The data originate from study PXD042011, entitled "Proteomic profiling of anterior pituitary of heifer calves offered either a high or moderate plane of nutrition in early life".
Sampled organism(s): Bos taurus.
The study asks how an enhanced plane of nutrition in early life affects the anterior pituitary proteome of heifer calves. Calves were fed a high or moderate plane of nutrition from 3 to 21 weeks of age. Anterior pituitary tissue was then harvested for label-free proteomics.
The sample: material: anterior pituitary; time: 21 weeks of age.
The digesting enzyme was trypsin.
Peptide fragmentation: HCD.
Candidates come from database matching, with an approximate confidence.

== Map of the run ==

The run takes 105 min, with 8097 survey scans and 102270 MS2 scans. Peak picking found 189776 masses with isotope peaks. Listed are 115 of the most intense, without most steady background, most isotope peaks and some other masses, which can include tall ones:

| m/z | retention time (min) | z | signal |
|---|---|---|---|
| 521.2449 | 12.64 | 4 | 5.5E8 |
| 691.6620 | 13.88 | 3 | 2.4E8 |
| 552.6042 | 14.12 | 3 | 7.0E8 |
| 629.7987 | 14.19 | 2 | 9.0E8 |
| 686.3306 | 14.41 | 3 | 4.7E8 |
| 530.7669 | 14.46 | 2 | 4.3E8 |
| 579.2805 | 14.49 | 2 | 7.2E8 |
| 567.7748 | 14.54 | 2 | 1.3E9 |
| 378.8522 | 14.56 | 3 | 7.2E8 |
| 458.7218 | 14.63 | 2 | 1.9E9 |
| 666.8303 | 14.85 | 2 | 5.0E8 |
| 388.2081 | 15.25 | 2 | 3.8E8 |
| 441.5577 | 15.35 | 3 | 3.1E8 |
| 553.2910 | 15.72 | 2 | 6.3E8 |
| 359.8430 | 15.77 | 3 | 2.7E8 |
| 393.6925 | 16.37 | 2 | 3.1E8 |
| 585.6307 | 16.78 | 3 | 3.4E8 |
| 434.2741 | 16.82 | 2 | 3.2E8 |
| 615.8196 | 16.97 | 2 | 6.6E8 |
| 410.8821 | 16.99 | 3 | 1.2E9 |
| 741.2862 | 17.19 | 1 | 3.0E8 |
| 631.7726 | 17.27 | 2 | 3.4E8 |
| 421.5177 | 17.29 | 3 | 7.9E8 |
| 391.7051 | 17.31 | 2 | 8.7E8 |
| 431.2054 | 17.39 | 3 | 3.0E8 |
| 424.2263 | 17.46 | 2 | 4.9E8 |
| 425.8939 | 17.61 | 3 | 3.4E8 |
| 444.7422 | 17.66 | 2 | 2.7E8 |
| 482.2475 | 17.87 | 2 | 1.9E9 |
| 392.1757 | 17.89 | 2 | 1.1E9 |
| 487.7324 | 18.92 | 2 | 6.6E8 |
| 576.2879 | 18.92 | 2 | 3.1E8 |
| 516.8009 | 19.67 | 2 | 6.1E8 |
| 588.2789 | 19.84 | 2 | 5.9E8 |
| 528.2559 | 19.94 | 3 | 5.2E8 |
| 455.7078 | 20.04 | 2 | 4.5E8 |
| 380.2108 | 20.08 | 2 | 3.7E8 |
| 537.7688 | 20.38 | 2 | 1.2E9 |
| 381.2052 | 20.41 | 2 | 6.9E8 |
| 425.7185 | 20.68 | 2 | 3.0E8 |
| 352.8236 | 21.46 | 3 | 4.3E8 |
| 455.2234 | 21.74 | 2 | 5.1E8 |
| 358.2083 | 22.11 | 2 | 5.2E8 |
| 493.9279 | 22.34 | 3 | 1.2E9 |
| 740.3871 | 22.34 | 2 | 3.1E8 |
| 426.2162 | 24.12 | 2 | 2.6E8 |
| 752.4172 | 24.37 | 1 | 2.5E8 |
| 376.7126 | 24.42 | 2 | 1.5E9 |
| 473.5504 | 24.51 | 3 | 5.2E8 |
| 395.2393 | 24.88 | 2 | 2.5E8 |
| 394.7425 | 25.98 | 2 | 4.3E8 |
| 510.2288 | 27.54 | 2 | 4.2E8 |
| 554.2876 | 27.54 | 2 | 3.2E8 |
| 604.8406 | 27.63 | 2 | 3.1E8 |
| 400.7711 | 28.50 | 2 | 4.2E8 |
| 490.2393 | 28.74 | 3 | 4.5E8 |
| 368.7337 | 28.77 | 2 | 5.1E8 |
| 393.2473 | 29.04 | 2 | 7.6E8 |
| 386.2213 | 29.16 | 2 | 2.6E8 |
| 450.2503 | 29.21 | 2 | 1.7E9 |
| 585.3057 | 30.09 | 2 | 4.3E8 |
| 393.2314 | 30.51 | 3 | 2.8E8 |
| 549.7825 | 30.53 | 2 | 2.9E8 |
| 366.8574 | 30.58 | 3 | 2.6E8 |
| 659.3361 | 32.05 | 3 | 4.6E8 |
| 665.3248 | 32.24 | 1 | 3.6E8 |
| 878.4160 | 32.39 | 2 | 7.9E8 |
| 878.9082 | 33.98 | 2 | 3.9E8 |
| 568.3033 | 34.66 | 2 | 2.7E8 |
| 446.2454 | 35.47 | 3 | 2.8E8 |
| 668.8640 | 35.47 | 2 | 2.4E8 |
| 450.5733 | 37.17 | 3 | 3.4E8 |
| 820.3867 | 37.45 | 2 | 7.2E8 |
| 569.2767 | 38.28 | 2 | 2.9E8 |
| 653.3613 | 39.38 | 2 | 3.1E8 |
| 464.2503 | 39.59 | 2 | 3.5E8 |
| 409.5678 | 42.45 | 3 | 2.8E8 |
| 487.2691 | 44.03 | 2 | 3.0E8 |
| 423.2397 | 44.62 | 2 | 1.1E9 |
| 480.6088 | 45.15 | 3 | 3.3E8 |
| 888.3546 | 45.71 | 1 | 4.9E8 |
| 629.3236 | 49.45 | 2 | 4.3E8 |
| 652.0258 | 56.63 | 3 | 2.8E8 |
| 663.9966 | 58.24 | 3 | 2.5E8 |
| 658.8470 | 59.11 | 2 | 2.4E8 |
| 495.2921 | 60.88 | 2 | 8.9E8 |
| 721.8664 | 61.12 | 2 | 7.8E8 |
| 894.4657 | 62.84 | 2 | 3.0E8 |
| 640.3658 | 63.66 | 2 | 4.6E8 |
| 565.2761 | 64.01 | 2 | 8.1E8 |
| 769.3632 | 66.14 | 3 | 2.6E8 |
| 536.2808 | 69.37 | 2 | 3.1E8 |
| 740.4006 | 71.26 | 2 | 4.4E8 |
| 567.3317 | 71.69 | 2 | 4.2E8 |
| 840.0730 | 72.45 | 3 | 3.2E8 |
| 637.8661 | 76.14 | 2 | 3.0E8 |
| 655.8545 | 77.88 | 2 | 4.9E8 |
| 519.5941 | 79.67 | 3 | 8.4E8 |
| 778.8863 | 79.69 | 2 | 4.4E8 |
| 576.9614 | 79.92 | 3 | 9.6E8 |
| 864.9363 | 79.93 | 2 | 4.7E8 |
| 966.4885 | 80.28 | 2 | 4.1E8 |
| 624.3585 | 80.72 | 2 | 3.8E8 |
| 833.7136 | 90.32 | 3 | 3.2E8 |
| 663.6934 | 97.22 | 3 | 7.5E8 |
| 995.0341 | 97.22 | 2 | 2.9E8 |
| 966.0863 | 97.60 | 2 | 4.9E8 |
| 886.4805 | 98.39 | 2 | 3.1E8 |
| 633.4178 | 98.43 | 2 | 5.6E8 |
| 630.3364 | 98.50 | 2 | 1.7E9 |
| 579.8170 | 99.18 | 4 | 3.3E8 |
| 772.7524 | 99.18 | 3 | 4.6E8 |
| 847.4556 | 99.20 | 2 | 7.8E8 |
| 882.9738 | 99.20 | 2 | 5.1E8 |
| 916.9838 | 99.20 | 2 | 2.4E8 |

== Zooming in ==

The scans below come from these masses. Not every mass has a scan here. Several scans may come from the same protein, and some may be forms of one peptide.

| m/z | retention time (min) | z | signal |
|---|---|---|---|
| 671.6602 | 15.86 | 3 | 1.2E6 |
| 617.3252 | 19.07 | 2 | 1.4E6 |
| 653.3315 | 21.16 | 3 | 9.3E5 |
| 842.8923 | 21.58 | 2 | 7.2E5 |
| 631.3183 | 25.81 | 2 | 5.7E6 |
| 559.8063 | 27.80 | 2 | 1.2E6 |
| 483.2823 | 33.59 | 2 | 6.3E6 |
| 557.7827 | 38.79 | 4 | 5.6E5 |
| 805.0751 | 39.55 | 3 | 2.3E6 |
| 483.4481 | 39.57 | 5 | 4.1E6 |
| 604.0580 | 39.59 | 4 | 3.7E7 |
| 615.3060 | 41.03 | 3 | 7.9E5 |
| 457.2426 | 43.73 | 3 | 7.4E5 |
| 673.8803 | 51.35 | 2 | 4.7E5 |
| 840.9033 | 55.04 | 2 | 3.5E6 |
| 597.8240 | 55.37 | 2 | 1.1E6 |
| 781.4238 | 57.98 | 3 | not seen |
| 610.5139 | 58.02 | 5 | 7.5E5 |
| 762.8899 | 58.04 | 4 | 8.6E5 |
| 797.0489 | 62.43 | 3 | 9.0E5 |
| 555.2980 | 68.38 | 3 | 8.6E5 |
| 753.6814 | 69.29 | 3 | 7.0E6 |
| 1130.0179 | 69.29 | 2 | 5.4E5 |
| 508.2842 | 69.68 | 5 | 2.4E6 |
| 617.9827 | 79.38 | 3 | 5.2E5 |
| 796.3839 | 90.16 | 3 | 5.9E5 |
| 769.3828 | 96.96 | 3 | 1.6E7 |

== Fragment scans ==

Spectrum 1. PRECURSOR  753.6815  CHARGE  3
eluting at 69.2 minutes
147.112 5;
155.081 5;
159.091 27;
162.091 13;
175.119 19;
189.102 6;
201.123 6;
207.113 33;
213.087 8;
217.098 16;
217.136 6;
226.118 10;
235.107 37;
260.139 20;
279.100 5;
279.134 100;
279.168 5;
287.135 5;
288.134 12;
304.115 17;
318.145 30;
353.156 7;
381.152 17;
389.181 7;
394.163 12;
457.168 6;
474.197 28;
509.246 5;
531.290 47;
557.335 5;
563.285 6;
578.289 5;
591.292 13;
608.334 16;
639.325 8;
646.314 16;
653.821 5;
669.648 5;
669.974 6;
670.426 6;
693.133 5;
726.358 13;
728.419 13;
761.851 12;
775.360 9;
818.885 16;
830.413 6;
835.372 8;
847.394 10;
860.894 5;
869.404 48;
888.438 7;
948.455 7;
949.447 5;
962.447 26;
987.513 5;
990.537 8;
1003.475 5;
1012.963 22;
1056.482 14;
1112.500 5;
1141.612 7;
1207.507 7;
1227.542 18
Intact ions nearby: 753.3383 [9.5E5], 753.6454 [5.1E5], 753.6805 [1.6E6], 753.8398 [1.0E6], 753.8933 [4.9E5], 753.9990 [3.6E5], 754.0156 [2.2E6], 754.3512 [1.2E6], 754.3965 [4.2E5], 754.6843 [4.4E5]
Ion assignments: {"immonium W": 159.09, "y1+": 175.12, "a2+": 207.11, "b2-H2O+": 217.10, "b2+": 235.11, "int TW-CO": 260.14, "y2-NH3+": 287.14, "int TW": 288.13, "b3-H2O+": 318.15, "int TWT": 389.18, "y5+": 531.29, "y6+": 646.31, "y11++": 653.82, "y13++": 761.85, "y7+": 775.36, "y14++": 818.89, "y15-NH3++": 860.89, "y15++": 869.40, "y8+": 888.44, "y16++": 962.45, "y9+": 1003.48, "y17++": 1012.96, "y18++": 1056.48}
Putative peptide: FSTWTNSEFRDLEDGGLER, very high, 99%

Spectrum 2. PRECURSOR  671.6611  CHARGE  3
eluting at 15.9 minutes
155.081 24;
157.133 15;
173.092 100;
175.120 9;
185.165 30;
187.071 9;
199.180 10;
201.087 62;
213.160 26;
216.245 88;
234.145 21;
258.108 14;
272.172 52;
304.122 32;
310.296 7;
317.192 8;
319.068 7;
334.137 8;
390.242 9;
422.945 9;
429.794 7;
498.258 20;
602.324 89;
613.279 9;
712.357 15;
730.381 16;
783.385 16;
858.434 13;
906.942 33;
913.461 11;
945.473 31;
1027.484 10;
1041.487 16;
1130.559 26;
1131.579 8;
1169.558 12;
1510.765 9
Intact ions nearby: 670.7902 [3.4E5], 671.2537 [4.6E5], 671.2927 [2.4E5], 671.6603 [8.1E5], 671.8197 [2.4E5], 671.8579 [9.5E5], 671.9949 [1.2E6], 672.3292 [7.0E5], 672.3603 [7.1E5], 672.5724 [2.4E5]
Ion assignments: {"a2+": 173.09, "b2+": 201.09, "y2+": 234.15, "b3+": 258.11, "y4+": 498.26, "y5+": 613.28, "y6+": 712.36, "y7+": 783.39, "y16++": 906.94, "y9+": 1041.49, "y10+": 1169.56}
Putative peptide: AEGETEVKKEEAVDTYSK, very high, 99%

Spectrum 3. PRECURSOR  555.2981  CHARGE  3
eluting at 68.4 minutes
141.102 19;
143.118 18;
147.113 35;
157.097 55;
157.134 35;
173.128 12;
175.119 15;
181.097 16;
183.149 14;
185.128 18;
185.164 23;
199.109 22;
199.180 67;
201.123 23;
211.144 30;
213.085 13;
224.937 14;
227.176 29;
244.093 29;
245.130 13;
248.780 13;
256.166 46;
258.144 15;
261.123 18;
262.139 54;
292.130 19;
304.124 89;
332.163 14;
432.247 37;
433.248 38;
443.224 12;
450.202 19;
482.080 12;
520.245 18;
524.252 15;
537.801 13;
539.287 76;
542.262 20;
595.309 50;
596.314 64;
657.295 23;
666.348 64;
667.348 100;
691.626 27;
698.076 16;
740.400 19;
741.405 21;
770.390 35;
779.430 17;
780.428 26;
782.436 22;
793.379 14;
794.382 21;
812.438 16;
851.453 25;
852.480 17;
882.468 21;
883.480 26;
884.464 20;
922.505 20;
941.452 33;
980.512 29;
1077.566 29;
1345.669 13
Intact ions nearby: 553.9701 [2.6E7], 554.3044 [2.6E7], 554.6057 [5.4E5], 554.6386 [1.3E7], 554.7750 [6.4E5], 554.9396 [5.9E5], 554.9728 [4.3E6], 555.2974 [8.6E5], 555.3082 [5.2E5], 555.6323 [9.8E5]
Ion assignments: {"y1+": 147.11, "b2+": 157.10, "b3+": 256.17, "int LSM": 332.16, "y5-H2O+": 524.25, "y10++": 539.29, "y5+": 542.26, "y6+": 657.30, "y7+": 770.39, "y8+": 883.48, "y9+": 980.51, "y10+": 1077.57}
Putative peptide: GVVLSMPPIIN(deam)GNHSK, high, 95%

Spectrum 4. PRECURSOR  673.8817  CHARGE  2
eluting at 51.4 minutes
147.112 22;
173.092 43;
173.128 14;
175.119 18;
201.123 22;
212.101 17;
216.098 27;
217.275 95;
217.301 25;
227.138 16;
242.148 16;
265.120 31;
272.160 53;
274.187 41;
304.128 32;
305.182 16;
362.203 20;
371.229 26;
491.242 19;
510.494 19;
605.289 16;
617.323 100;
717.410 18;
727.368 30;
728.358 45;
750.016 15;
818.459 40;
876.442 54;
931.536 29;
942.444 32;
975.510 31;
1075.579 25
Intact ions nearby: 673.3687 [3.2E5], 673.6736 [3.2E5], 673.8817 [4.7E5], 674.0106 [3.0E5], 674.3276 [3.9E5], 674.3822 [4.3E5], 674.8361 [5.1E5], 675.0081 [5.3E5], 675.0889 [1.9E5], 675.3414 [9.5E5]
Ion assignments: {"y1+": 147.11, "a2+": 173.13, "b2+": 201.12, "y3+": 362.20, "y4+": 491.24, "y11++": 617.32, "y6+": 717.41, "y7+": 818.46, "y8+": 931.54}
Putative peptide: LSSQITLLESQK, very high, 99%
Probable second peptide in the scan: TAVVVGTITDDVR (2+, m/z 673.37): b2+ 173.09, y1+ 175.12, b3+ 272.16, y2+ 274.19, b4+ 371.23, y5+ 605.29, y8+ 876.44, y9+ 975.51

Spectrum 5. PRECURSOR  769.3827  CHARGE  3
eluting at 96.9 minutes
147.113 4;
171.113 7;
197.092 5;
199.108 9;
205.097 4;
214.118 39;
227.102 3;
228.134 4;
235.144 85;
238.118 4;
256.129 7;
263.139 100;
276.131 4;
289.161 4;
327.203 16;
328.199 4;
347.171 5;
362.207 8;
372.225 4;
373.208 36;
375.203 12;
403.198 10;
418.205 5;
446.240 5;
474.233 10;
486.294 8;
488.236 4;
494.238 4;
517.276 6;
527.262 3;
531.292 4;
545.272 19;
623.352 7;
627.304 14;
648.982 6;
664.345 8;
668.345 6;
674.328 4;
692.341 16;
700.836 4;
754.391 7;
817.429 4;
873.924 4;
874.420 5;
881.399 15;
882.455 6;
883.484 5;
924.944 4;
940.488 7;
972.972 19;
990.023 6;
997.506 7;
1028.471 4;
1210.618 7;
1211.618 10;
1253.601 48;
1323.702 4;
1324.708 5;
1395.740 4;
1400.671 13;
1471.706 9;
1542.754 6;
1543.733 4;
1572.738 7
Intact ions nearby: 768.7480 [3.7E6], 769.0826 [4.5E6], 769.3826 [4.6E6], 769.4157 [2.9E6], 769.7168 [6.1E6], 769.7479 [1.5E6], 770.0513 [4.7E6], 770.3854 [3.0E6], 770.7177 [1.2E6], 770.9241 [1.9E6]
Ion assignments: {"y1+": 147.11, "int PT-CO": 171.11, "int PT": 199.11, "int GF": 205.10, "int PE": 227.10, "a2+": 235.14, "int PTG-H2O": 238.12, "int PTG": 256.13, "b2+": 263.14, "int GFAA": 347.17, "b3+": 362.21, "y3+": 373.21, "int PTGF": 403.20, "int PTGFA": 474.23, "y4+": 486.29, "int PTGFAA": 545.27, "y5+": 623.35, "y10++": 627.30, "y17+++": 648.98, "y11++": 700.84, "y6+": 754.39, "b8-H2O+": 817.43, "y15++": 873.92, "y15++ isotope": 874.42, "y17++": 972.97, "y10+": 1253.60, "y11+": 1400.67, "y12+": 1471.71, "y13+": 1542.75}
Putative peptide: VYVPTGFAAFPC(cam)ELMHLPEK, very high, 99%
Probable second peptide in the scan: VNIVDLQQAINVDLTHIENR (3+, m/z 768.75): b2+ 214.12, y2+ 289.16, b3+ 327.20, y3+ 418.21, y4+ 531.29, y5+ 668.35, y8+ 997.51, y10+ 1210.62, y11+ 1323.70

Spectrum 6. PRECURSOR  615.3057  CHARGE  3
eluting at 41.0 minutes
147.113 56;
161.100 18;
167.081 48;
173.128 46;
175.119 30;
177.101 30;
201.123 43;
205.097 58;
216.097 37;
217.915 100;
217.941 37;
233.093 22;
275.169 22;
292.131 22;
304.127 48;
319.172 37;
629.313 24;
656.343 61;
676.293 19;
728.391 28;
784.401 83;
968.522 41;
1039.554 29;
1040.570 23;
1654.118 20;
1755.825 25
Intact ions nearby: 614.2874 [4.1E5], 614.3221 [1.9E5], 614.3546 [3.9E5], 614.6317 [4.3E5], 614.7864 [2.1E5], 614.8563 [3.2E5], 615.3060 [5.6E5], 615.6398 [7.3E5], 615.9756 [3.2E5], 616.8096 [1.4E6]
Ion assignments: {"y1+": 175.12, "a2+": 177.10, "b2+": 205.10, "b3+": 292.13, "y3+": 319.17, "y6+": 656.34, "y7+": 784.40, "y9+": 968.52, "y10+": 1039.55}
Putative peptide: FGSQGEAQAAIQSLHGSR, high, 90%

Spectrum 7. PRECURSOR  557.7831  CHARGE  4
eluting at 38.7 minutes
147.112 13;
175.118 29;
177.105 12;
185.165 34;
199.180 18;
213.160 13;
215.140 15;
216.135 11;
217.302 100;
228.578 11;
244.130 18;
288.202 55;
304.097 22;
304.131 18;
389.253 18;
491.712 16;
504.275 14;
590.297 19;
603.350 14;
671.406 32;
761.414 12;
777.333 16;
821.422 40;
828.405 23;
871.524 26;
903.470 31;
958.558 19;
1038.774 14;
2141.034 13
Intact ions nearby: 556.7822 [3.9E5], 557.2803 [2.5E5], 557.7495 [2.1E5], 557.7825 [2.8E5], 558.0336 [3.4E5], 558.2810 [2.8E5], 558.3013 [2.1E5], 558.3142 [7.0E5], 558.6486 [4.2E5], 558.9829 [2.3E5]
Ion assignments: {"y1+": 175.12, "y4-NH3++": 244.13, "y3+": 389.25, "y4+": 504.28, "b10++": 590.30, "y5+": 603.35, "y7+": 821.42, "y8-NH3+": 903.47}
Putative peptide: RTGEVDREVHEVSMVDITR, high, 90%

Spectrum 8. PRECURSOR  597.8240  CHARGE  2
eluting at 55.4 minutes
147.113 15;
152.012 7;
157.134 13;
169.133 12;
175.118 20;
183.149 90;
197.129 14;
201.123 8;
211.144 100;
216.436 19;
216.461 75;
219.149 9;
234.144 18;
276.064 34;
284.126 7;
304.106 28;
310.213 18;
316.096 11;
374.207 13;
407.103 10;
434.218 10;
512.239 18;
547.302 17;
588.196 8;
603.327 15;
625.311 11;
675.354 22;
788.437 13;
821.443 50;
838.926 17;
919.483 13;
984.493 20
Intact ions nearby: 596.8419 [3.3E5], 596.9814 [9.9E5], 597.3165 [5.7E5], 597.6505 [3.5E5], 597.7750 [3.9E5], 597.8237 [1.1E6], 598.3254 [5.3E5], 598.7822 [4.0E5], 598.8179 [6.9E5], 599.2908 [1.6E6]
Ion assignments: {"y1+": 147.11, "int PV-CO": 169.13, "a2+": 183.15, "int PV": 197.13, "b2+": 211.14, "y2+": 234.14, "int PVI": 310.21, "b3+": 374.21, "y4+": 512.24, "y5+": 625.31, "y7+": 821.44, "y8+": 984.49}
Putative peptide: PLYPVIYDSK, very high, 99%

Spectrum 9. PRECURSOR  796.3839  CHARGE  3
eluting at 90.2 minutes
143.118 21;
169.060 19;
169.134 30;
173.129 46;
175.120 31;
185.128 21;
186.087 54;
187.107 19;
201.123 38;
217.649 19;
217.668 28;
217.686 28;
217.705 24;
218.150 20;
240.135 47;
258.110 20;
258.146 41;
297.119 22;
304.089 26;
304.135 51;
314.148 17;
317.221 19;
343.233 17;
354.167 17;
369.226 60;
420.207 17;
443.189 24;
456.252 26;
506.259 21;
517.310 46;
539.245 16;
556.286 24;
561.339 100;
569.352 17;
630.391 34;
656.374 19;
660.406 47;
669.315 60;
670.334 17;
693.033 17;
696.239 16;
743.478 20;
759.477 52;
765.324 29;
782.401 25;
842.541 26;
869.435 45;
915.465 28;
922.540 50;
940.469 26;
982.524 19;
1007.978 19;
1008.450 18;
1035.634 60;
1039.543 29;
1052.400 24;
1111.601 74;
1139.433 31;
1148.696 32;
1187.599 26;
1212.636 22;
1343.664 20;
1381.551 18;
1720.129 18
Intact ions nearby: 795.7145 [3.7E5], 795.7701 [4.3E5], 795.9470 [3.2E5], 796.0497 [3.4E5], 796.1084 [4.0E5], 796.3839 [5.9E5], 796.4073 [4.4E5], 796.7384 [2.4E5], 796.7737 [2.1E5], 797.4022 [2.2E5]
Ion assignments: {"a2+": 173.13, "y1+": 175.12, "b2+": 201.12, "b3-H2O+": 240.14, "b3+": 258.15, "y3+": 420.21, "y6+": 765.32, "y9+": 1052.40, "y10+": 1139.43, "y12+": 1381.55}
Putative peptide: LSGLANVVLHELSGDDTDENMR isolated at M+2, high, 85%; other, very low, 15%

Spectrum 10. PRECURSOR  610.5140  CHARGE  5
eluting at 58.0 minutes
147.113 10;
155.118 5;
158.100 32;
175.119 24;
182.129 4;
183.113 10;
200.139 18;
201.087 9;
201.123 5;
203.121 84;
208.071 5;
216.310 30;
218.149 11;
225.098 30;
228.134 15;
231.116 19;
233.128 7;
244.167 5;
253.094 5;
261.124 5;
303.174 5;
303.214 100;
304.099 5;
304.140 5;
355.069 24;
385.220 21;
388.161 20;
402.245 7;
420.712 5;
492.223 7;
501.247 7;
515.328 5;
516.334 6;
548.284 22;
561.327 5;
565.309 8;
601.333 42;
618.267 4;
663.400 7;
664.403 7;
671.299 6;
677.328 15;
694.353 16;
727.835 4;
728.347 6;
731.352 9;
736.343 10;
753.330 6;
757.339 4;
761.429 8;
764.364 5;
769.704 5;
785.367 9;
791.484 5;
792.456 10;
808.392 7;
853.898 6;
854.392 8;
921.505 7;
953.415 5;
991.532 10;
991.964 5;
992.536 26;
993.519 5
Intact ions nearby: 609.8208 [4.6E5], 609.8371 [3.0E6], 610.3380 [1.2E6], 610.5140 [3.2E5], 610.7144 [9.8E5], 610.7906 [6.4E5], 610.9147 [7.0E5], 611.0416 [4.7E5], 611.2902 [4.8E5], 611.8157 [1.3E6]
Ion assignments: {"y1+": 147.11, "y2-H2O+": 200.14, "y2-NH3+": 201.12, "y2+": 218.15, "b3+": 385.22, "b4+": 548.28, "y5+": 561.33, "b5+": 677.33, "y7+": 761.43, "b6+": 764.36}
Putative peptide: RLDYESQTAHHDLLTEQIHSLTIEAK, high, 90%

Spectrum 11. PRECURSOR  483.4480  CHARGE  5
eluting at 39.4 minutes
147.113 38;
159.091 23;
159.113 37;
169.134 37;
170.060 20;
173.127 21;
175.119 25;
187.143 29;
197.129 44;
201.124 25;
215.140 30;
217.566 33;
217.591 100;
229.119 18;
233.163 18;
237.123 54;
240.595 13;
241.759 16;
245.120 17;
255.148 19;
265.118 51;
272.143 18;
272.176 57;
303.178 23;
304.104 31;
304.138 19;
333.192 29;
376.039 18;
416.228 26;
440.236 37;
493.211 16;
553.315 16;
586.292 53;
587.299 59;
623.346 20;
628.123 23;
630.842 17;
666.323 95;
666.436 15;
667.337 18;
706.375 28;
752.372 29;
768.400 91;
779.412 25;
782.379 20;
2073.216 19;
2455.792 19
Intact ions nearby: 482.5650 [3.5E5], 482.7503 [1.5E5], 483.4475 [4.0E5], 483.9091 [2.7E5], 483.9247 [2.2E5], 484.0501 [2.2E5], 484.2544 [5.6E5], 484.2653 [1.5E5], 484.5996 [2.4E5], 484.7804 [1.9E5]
Ion assignments: {"a2+": 173.13, "y1+": 175.12, "b2+": 201.12, "y2+": 303.18, "y3+": 440.24, "y4+": 553.32}
Putative peptide: SIRPFKVETSDEEINDLHQR, high, 90%

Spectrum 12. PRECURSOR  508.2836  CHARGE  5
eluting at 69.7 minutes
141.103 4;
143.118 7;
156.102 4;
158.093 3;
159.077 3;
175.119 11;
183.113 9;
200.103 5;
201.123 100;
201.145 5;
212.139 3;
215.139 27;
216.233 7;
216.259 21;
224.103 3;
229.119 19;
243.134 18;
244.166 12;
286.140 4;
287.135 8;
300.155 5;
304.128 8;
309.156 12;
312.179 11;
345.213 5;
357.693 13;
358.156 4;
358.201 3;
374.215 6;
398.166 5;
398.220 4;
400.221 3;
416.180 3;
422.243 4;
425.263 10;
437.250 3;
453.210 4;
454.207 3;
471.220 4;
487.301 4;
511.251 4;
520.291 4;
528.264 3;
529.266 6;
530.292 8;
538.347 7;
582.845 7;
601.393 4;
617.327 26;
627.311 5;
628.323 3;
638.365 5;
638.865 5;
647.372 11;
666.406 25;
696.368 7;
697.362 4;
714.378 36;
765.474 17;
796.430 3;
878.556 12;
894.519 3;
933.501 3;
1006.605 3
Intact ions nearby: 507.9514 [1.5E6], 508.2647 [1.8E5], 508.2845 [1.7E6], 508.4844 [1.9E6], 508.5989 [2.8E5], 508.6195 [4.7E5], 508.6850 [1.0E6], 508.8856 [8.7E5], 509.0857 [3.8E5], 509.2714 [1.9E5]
Ion assignments: {"a2+": 215.14, "b2+": 243.13, "y2+": 244.17, "int GLD": 286.14, "int GQT": 287.14, "b3+": 300.16, "int PPN": 309.16, "y3+": 345.21, "y7++": 357.69, "int IHF": 398.22, "int PPNL": 422.24, "int KPPN": 437.25, "int PSGQT": 471.22, "b5+": 528.26, "y5+": 530.29, "y6+": 617.33, "y7-H2O+": 696.37, "y7+": 714.38}
Putative peptide: IEGLDIHFIHVKPPNLPSGQTPK, high, 90%

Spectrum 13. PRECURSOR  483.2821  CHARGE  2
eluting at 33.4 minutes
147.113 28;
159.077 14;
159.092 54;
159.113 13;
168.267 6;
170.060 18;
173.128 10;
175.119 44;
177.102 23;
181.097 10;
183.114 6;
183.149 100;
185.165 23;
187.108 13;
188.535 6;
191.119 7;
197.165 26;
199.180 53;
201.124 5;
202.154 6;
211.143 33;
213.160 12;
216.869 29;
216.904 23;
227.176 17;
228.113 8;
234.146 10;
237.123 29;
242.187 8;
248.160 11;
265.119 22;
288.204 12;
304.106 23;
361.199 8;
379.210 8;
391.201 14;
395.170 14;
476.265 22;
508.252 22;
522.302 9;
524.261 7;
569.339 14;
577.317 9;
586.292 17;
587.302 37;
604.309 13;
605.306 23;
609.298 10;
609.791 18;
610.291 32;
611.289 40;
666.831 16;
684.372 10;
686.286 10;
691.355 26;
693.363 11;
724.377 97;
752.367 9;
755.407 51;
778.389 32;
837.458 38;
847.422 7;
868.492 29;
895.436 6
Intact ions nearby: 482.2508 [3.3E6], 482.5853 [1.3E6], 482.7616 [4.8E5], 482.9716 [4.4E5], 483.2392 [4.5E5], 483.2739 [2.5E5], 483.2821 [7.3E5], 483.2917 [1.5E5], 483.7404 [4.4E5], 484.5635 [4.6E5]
Ion assignments: {"immonium W": 159.09, "y1+": 175.12, "b2+": 242.19, "y2+": 361.20, "y3+": 524.26, "y4+": 611.29, "y5+": 724.38, "y6+": 837.46}
Putative peptide: KIISYWR, very high, 99%

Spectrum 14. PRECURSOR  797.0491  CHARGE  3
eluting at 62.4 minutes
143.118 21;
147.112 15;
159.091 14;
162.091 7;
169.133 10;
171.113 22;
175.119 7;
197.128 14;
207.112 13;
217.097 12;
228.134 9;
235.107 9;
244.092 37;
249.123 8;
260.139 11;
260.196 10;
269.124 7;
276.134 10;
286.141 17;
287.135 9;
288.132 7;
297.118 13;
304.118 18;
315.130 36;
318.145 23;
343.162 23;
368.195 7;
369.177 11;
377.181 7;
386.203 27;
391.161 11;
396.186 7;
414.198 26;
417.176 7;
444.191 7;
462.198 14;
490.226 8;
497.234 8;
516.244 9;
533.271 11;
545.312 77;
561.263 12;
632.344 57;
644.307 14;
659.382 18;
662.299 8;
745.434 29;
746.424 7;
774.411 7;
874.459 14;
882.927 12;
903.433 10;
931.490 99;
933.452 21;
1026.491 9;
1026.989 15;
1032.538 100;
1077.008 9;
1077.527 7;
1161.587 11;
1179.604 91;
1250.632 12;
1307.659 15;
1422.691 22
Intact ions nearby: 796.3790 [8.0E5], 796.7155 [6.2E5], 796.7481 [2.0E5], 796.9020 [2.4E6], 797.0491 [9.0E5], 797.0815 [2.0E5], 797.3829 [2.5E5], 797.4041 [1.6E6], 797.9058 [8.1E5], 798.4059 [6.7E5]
Ion assignments: {"y1+": 147.11, "immonium W": 159.09, "a2+": 207.11, "b2-H2O+": 217.10, "b2+": 235.11, "b3-H2O+": 318.15, "y6+": 659.38, "y7+": 774.41, "y15++": 882.93, "y16++": 933.45, "y17++": 1026.49, "y17++ isotope": 1026.99, "y18++": 1077.01}
Putative peptide: FSTWTNSEFRDLEDGGLERK isolated at M+2, high, 90%

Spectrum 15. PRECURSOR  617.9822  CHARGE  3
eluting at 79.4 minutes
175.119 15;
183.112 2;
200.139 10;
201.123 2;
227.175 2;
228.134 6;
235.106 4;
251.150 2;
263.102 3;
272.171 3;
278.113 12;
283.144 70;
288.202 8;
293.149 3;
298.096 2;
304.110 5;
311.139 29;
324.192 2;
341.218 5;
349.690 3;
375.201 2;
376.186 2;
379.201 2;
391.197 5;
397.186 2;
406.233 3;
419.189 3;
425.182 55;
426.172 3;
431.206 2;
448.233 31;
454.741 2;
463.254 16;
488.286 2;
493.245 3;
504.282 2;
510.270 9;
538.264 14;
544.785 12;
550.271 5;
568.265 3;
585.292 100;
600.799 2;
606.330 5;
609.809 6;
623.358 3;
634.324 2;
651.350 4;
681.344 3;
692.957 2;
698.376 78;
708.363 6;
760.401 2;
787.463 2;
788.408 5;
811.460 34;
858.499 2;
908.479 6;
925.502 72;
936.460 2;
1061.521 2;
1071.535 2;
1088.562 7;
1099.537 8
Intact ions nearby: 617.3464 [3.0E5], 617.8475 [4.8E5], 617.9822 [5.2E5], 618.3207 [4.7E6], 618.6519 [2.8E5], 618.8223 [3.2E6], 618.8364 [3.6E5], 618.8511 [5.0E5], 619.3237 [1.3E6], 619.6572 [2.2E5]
Ion assignments: {"y1+": 175.12, "y2+": 272.17, "y5++": 293.15, "y6++": 349.69, "y7++": 406.23, "y9-H2O++": 510.27, "y5-NH3+": 568.27, "y5+": 585.29, "y6-NH3+": 681.34, "y6+": 698.38, "y7+": 811.46}
Putative peptide: ADLVAEESPELLSPEPR, high, 90%

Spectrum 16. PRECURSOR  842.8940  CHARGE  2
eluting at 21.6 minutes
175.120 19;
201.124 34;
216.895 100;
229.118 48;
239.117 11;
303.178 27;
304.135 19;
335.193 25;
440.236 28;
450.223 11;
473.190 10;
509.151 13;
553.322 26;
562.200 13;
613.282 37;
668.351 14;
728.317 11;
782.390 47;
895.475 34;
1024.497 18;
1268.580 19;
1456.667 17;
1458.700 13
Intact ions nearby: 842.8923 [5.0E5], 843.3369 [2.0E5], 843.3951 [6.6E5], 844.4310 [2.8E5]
Compared with scan 11, the neutral mass is about 728.43 Da lighter. Recurring here: that scan's y1+, y2+, y3+ and y4+.
Ion assignments: {"y1+": 175.12, "a2+": 201.12, "b2+": 229.12, "y2+": 303.18, "y3+": 440.24, "y4+": 553.32, "y5+": 668.35, "y6+": 782.39, "y7+": 895.48, "y10+": 1268.58, "y12+": 1456.67}
Putative peptide: VETSDEEINDLHQR, very high, 99%

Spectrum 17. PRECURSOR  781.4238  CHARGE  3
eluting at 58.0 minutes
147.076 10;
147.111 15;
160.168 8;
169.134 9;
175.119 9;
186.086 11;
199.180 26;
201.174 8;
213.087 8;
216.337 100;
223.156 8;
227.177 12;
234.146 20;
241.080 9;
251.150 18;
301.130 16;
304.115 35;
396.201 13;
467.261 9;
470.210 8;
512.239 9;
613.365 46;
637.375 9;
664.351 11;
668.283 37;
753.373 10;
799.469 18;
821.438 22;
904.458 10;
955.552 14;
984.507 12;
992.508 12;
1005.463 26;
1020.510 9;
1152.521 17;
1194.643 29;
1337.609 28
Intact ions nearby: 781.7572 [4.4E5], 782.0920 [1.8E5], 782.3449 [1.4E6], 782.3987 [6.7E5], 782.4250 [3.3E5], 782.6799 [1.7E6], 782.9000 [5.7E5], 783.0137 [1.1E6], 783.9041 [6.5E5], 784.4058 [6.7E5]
Compared with scan 8, the neutral mass is about 1147.62 Da heavier. Shared peaks include that scan's y1+, y2+, y4+, y7+ and y8+.
Ion assignments: {"y1+": 147.11, "y2+": 234.15, "b2+": 301.13, "b3-H2O+": 396.20, "y4+": 512.24, "b5+": 664.35, "y7+": 821.44, "y8+": 984.51, "b8+": 1020.51, "y10+": 1194.64}
Putative peptide: HYLHIIENKPLYPVIYDSK, very high, 99%

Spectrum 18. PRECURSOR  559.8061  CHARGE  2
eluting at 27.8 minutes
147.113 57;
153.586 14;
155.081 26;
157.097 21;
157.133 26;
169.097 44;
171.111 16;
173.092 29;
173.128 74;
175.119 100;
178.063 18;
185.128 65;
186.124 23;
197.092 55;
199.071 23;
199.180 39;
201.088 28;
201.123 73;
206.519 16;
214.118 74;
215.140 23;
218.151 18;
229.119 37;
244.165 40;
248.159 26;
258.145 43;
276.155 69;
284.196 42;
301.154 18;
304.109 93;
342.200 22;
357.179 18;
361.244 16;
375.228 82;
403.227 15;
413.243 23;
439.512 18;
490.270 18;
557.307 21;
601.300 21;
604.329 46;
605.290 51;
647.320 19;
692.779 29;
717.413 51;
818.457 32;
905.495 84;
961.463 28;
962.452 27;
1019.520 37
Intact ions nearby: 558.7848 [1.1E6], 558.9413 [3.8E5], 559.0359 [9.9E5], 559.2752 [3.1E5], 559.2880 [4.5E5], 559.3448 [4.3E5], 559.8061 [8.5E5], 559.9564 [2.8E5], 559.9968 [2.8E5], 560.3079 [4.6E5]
Ion assignments: {"y1+": 147.11, "a2+": 186.12, "b2-NH3+": 197.09, "b2+": 214.12, "y2+": 248.16, "b3+": 301.15, "int INE": 357.18, "y3+": 361.24, "y5+": 604.33, "y6+": 717.41, "y7+": 818.46, "y8+": 905.50, "y9+": 1019.52}
Putative peptide: VNSTINELTK, very high, 99%

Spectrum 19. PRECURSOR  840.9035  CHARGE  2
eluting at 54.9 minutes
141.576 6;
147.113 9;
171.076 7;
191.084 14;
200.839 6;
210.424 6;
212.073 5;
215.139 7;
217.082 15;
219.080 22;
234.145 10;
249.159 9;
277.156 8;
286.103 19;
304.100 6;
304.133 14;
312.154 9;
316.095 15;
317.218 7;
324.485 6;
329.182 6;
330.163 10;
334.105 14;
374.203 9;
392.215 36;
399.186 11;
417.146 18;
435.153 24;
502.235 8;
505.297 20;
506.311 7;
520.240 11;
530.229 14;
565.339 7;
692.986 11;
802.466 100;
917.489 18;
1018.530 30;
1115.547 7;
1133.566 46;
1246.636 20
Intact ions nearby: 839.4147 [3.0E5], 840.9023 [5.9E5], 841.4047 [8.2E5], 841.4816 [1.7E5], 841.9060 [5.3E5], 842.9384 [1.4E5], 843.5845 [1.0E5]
Ion assignments: {"y1+": 147.11, "a2+": 191.08, "int TL": 215.14, "int DT": 217.08, "b2+": 219.08, "y2+": 234.15, "int DTL-H2O": 312.15, "b3-H2O+": 316.10, "int DTL": 330.16, "b3+": 334.11, "y4-H2O+": 374.20, "y4+": 392.22, "b4-H2O+": 417.15, "b4+": 435.15, "y5+": 505.30, "b5-H2O+": 530.23, "y8+": 802.47, "y9+": 917.49, "y10+": 1018.53, "y11-H2O+": 1115.55, "y11+": 1133.57, "y12+": 1246.64}
Putative peptide: MSDTLDTDPSLLGTSK, very high, 99%

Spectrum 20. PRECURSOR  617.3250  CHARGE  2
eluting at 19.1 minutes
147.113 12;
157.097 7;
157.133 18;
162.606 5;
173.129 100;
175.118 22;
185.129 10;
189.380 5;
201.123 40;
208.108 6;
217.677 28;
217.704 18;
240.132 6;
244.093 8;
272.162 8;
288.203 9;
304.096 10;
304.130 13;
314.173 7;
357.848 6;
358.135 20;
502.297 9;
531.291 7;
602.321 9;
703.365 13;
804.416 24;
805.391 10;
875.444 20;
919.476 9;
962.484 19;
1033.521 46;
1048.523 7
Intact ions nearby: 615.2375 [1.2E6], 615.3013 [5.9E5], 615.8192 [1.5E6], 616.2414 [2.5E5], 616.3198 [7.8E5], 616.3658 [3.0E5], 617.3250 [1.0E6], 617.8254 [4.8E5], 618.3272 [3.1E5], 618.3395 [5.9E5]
Ion assignments: {"a2+": 173.13, "y1+": 175.12, "b2+": 201.12, "int NE": 244.09, "b3+": 272.16, "y2+": 288.20, "y4+": 531.29, "y5+": 602.32, "b8+": 703.37, "y7+": 804.42, "y8+": 875.44, "y9+": 962.48, "y10+": 1033.52}
Putative peptide: TVASATTANEIR, very high, 99%

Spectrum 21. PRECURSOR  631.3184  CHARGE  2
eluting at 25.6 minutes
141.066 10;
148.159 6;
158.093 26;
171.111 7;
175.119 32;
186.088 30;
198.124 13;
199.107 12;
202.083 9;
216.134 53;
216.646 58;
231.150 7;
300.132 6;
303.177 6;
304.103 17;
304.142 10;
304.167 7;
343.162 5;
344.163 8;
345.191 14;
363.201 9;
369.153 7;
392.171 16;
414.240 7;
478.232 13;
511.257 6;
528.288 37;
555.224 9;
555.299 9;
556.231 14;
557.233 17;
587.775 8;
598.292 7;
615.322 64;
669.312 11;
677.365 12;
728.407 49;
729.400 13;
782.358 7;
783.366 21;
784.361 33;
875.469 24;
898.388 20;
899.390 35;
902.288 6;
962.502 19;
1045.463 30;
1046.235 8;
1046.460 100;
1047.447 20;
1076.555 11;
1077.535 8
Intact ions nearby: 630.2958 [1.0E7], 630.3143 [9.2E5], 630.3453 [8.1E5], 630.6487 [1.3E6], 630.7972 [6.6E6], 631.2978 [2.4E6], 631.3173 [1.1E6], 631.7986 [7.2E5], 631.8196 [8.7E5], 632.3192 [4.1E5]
Ion assignments: {"a2+": 158.09, "y1+": 175.12, "b2+": 186.09, "b3+": 300.13, "y2+": 303.18, "b4-H2O+": 369.15, "y4-NH3+": 511.26, "y4+": 528.29, "y5-NH3+": 598.29, "y5+": 615.32, "y6+": 728.41, "y7+": 875.47, "y8+": 962.50, "y9+": 1076.56}
Putative peptide: NANSFISPQQR, very high, 99%

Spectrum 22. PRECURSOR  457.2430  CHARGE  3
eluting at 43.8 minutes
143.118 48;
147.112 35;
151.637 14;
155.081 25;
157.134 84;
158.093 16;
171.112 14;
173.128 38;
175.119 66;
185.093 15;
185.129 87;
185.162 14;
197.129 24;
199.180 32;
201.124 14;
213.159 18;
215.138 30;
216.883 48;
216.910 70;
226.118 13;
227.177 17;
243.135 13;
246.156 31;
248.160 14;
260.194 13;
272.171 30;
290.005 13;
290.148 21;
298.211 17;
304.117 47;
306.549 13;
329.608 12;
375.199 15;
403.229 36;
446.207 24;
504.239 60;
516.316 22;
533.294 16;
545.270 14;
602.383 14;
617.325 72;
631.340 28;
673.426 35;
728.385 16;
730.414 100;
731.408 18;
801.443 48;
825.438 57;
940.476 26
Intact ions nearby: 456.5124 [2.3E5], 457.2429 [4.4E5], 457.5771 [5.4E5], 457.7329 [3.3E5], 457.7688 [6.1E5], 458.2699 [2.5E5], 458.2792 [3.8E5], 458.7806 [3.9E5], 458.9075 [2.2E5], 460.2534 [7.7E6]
Ion assignments: {"a2+": 143.12, "y1-NH3+": 158.09, "b2+": 171.11, "y1+": 175.12, "y2+": 290.15, "y3+": 403.23, "int AMKD": 446.21, "y4+": 516.32, "b5+": 545.27, "y5+": 631.34, "y6+": 728.39, "y7+": 825.44, "y8+": 940.48}
Putative peptide: VAMKDPPDLLDR, very high, 99%

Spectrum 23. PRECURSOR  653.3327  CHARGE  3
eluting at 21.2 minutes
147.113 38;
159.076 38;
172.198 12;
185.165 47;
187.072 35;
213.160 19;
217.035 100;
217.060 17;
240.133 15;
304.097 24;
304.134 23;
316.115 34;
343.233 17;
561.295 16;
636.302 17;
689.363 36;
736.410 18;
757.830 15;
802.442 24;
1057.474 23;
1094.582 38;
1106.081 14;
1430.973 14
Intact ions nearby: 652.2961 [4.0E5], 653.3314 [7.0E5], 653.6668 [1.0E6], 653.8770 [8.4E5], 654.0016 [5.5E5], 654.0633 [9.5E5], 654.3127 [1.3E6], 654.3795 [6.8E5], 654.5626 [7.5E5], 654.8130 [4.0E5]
Ion assignments: {"y1+": 147.11, "a2+": 159.08, "b2+": 187.07, "b3+": 316.12, "y4+": 561.30, "y5+": 689.36, "y6+": 802.44, "b9+": 1057.47}
Putative peptide: DAELQQKDEVLQEERK, high, 90%

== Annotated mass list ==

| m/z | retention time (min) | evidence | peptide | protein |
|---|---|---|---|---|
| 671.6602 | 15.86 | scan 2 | AEGETEVKKEEAVDTYSK | STRBP |
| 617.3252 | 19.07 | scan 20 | TVASATTANEIR | REPS1 |
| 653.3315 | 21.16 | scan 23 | DAELQQKDEVLQEERK | GOLGB1 |
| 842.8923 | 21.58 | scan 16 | VETSDEEINDLHQR | EPHX1 |
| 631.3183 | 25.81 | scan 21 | NANSFISPQQR | MGP |
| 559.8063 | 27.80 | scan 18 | VNSTINELTK | GOLGB1 |
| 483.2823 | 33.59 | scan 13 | KIISYWR | EPHX1 |
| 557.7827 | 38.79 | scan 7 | RTGEVDREVHEVSMVDITR | GOLGB1 |
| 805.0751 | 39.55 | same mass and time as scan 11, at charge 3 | SIRPFKVETSDEEINDLHQR | EPHX1 |
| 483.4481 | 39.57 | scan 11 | SIRPFKVETSDEEINDLHQR | EPHX1 |
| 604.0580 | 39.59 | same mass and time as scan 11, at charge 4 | SIRPFKVETSDEEINDLHQR | EPHX1 |
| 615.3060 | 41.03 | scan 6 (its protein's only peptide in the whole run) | FGSQGEAQAAIQSLHGSR | CELF6 (rests on one peptide) |
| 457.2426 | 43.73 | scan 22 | VAMKDPPDLLDR | STRBP |
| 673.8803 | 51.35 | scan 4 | LSSQITLLESQK | GOLGB1 |
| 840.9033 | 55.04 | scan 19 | MSDTLDTDPSLLGTSK | RAB3B |
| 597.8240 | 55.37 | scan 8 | PLYPVIYDSK | FARSB |
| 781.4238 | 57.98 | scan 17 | HYLHIIENKPLYPVIYDSK | FARSB |
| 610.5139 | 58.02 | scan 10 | RLDYESQTAHHDLLTEQIHSLTIEAK | GOLGB1 |
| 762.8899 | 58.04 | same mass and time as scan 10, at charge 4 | RLDYESQTAHHDLLTEQIHSLTIEAK | GOLGB1 |
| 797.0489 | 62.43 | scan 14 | FSTWTNSEFRDLEDGGLERK isolated at M+2 | EPHX1 |
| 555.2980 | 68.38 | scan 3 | GVVLSMPPIIN(deam)GNHSK | FARSB |
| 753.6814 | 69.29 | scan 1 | FSTWTNSEFRDLEDGGLER | EPHX1 |
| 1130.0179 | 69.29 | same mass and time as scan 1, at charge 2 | FSTWTNSEFRDLEDGGLER | EPHX1 |
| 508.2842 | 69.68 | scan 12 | IEGLDIHFIHVKPPNLPSGQTPK | EPHX1 |
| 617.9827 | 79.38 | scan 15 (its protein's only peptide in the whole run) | ADLVAEESPELLSPEPR | SLC39A4 (rests on one peptide) |
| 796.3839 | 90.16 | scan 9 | LSGLANVVLHELSGDDTDENMR isolated at M+2 | GOLGB1 |
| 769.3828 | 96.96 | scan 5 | VYVPTGFAAFPC(cam)ELMHLPEK | EPHX1 |

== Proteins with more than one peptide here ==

- Scans 1, 5, 11, 12, 13, 14 and 16: 7 peptides of Epoxide hydrolase 1 (EPHX1, A0A3Q1M9R4). These scans cover residues 106-125, 151-157, 179-201, 387-406 and 447-466 of its 510 residues.
- Scans 2 and 22: 2 peptides of Spermatid perinuclear RNA-binding protein (STRBP, Q08E27). These scans cover residues 58-75 and 181-192 of its 672 residues.
- Scans 3, 8 and 17: 3 peptides of Phenylalanine--tRNA ligase beta subunit (FARSB, A0AAF6DLW2). These scans cover residues 220-254 of its 600 residues.
- Scans 4, 7, 9, 10, 18 and 23: 6 peptides of Golgin B1 (GOLGB1, A0AAA9SMB5). These scans cover residues 5-26, 71-86, 511-541, 791-816 and 1335-1344 of its 3273 residues.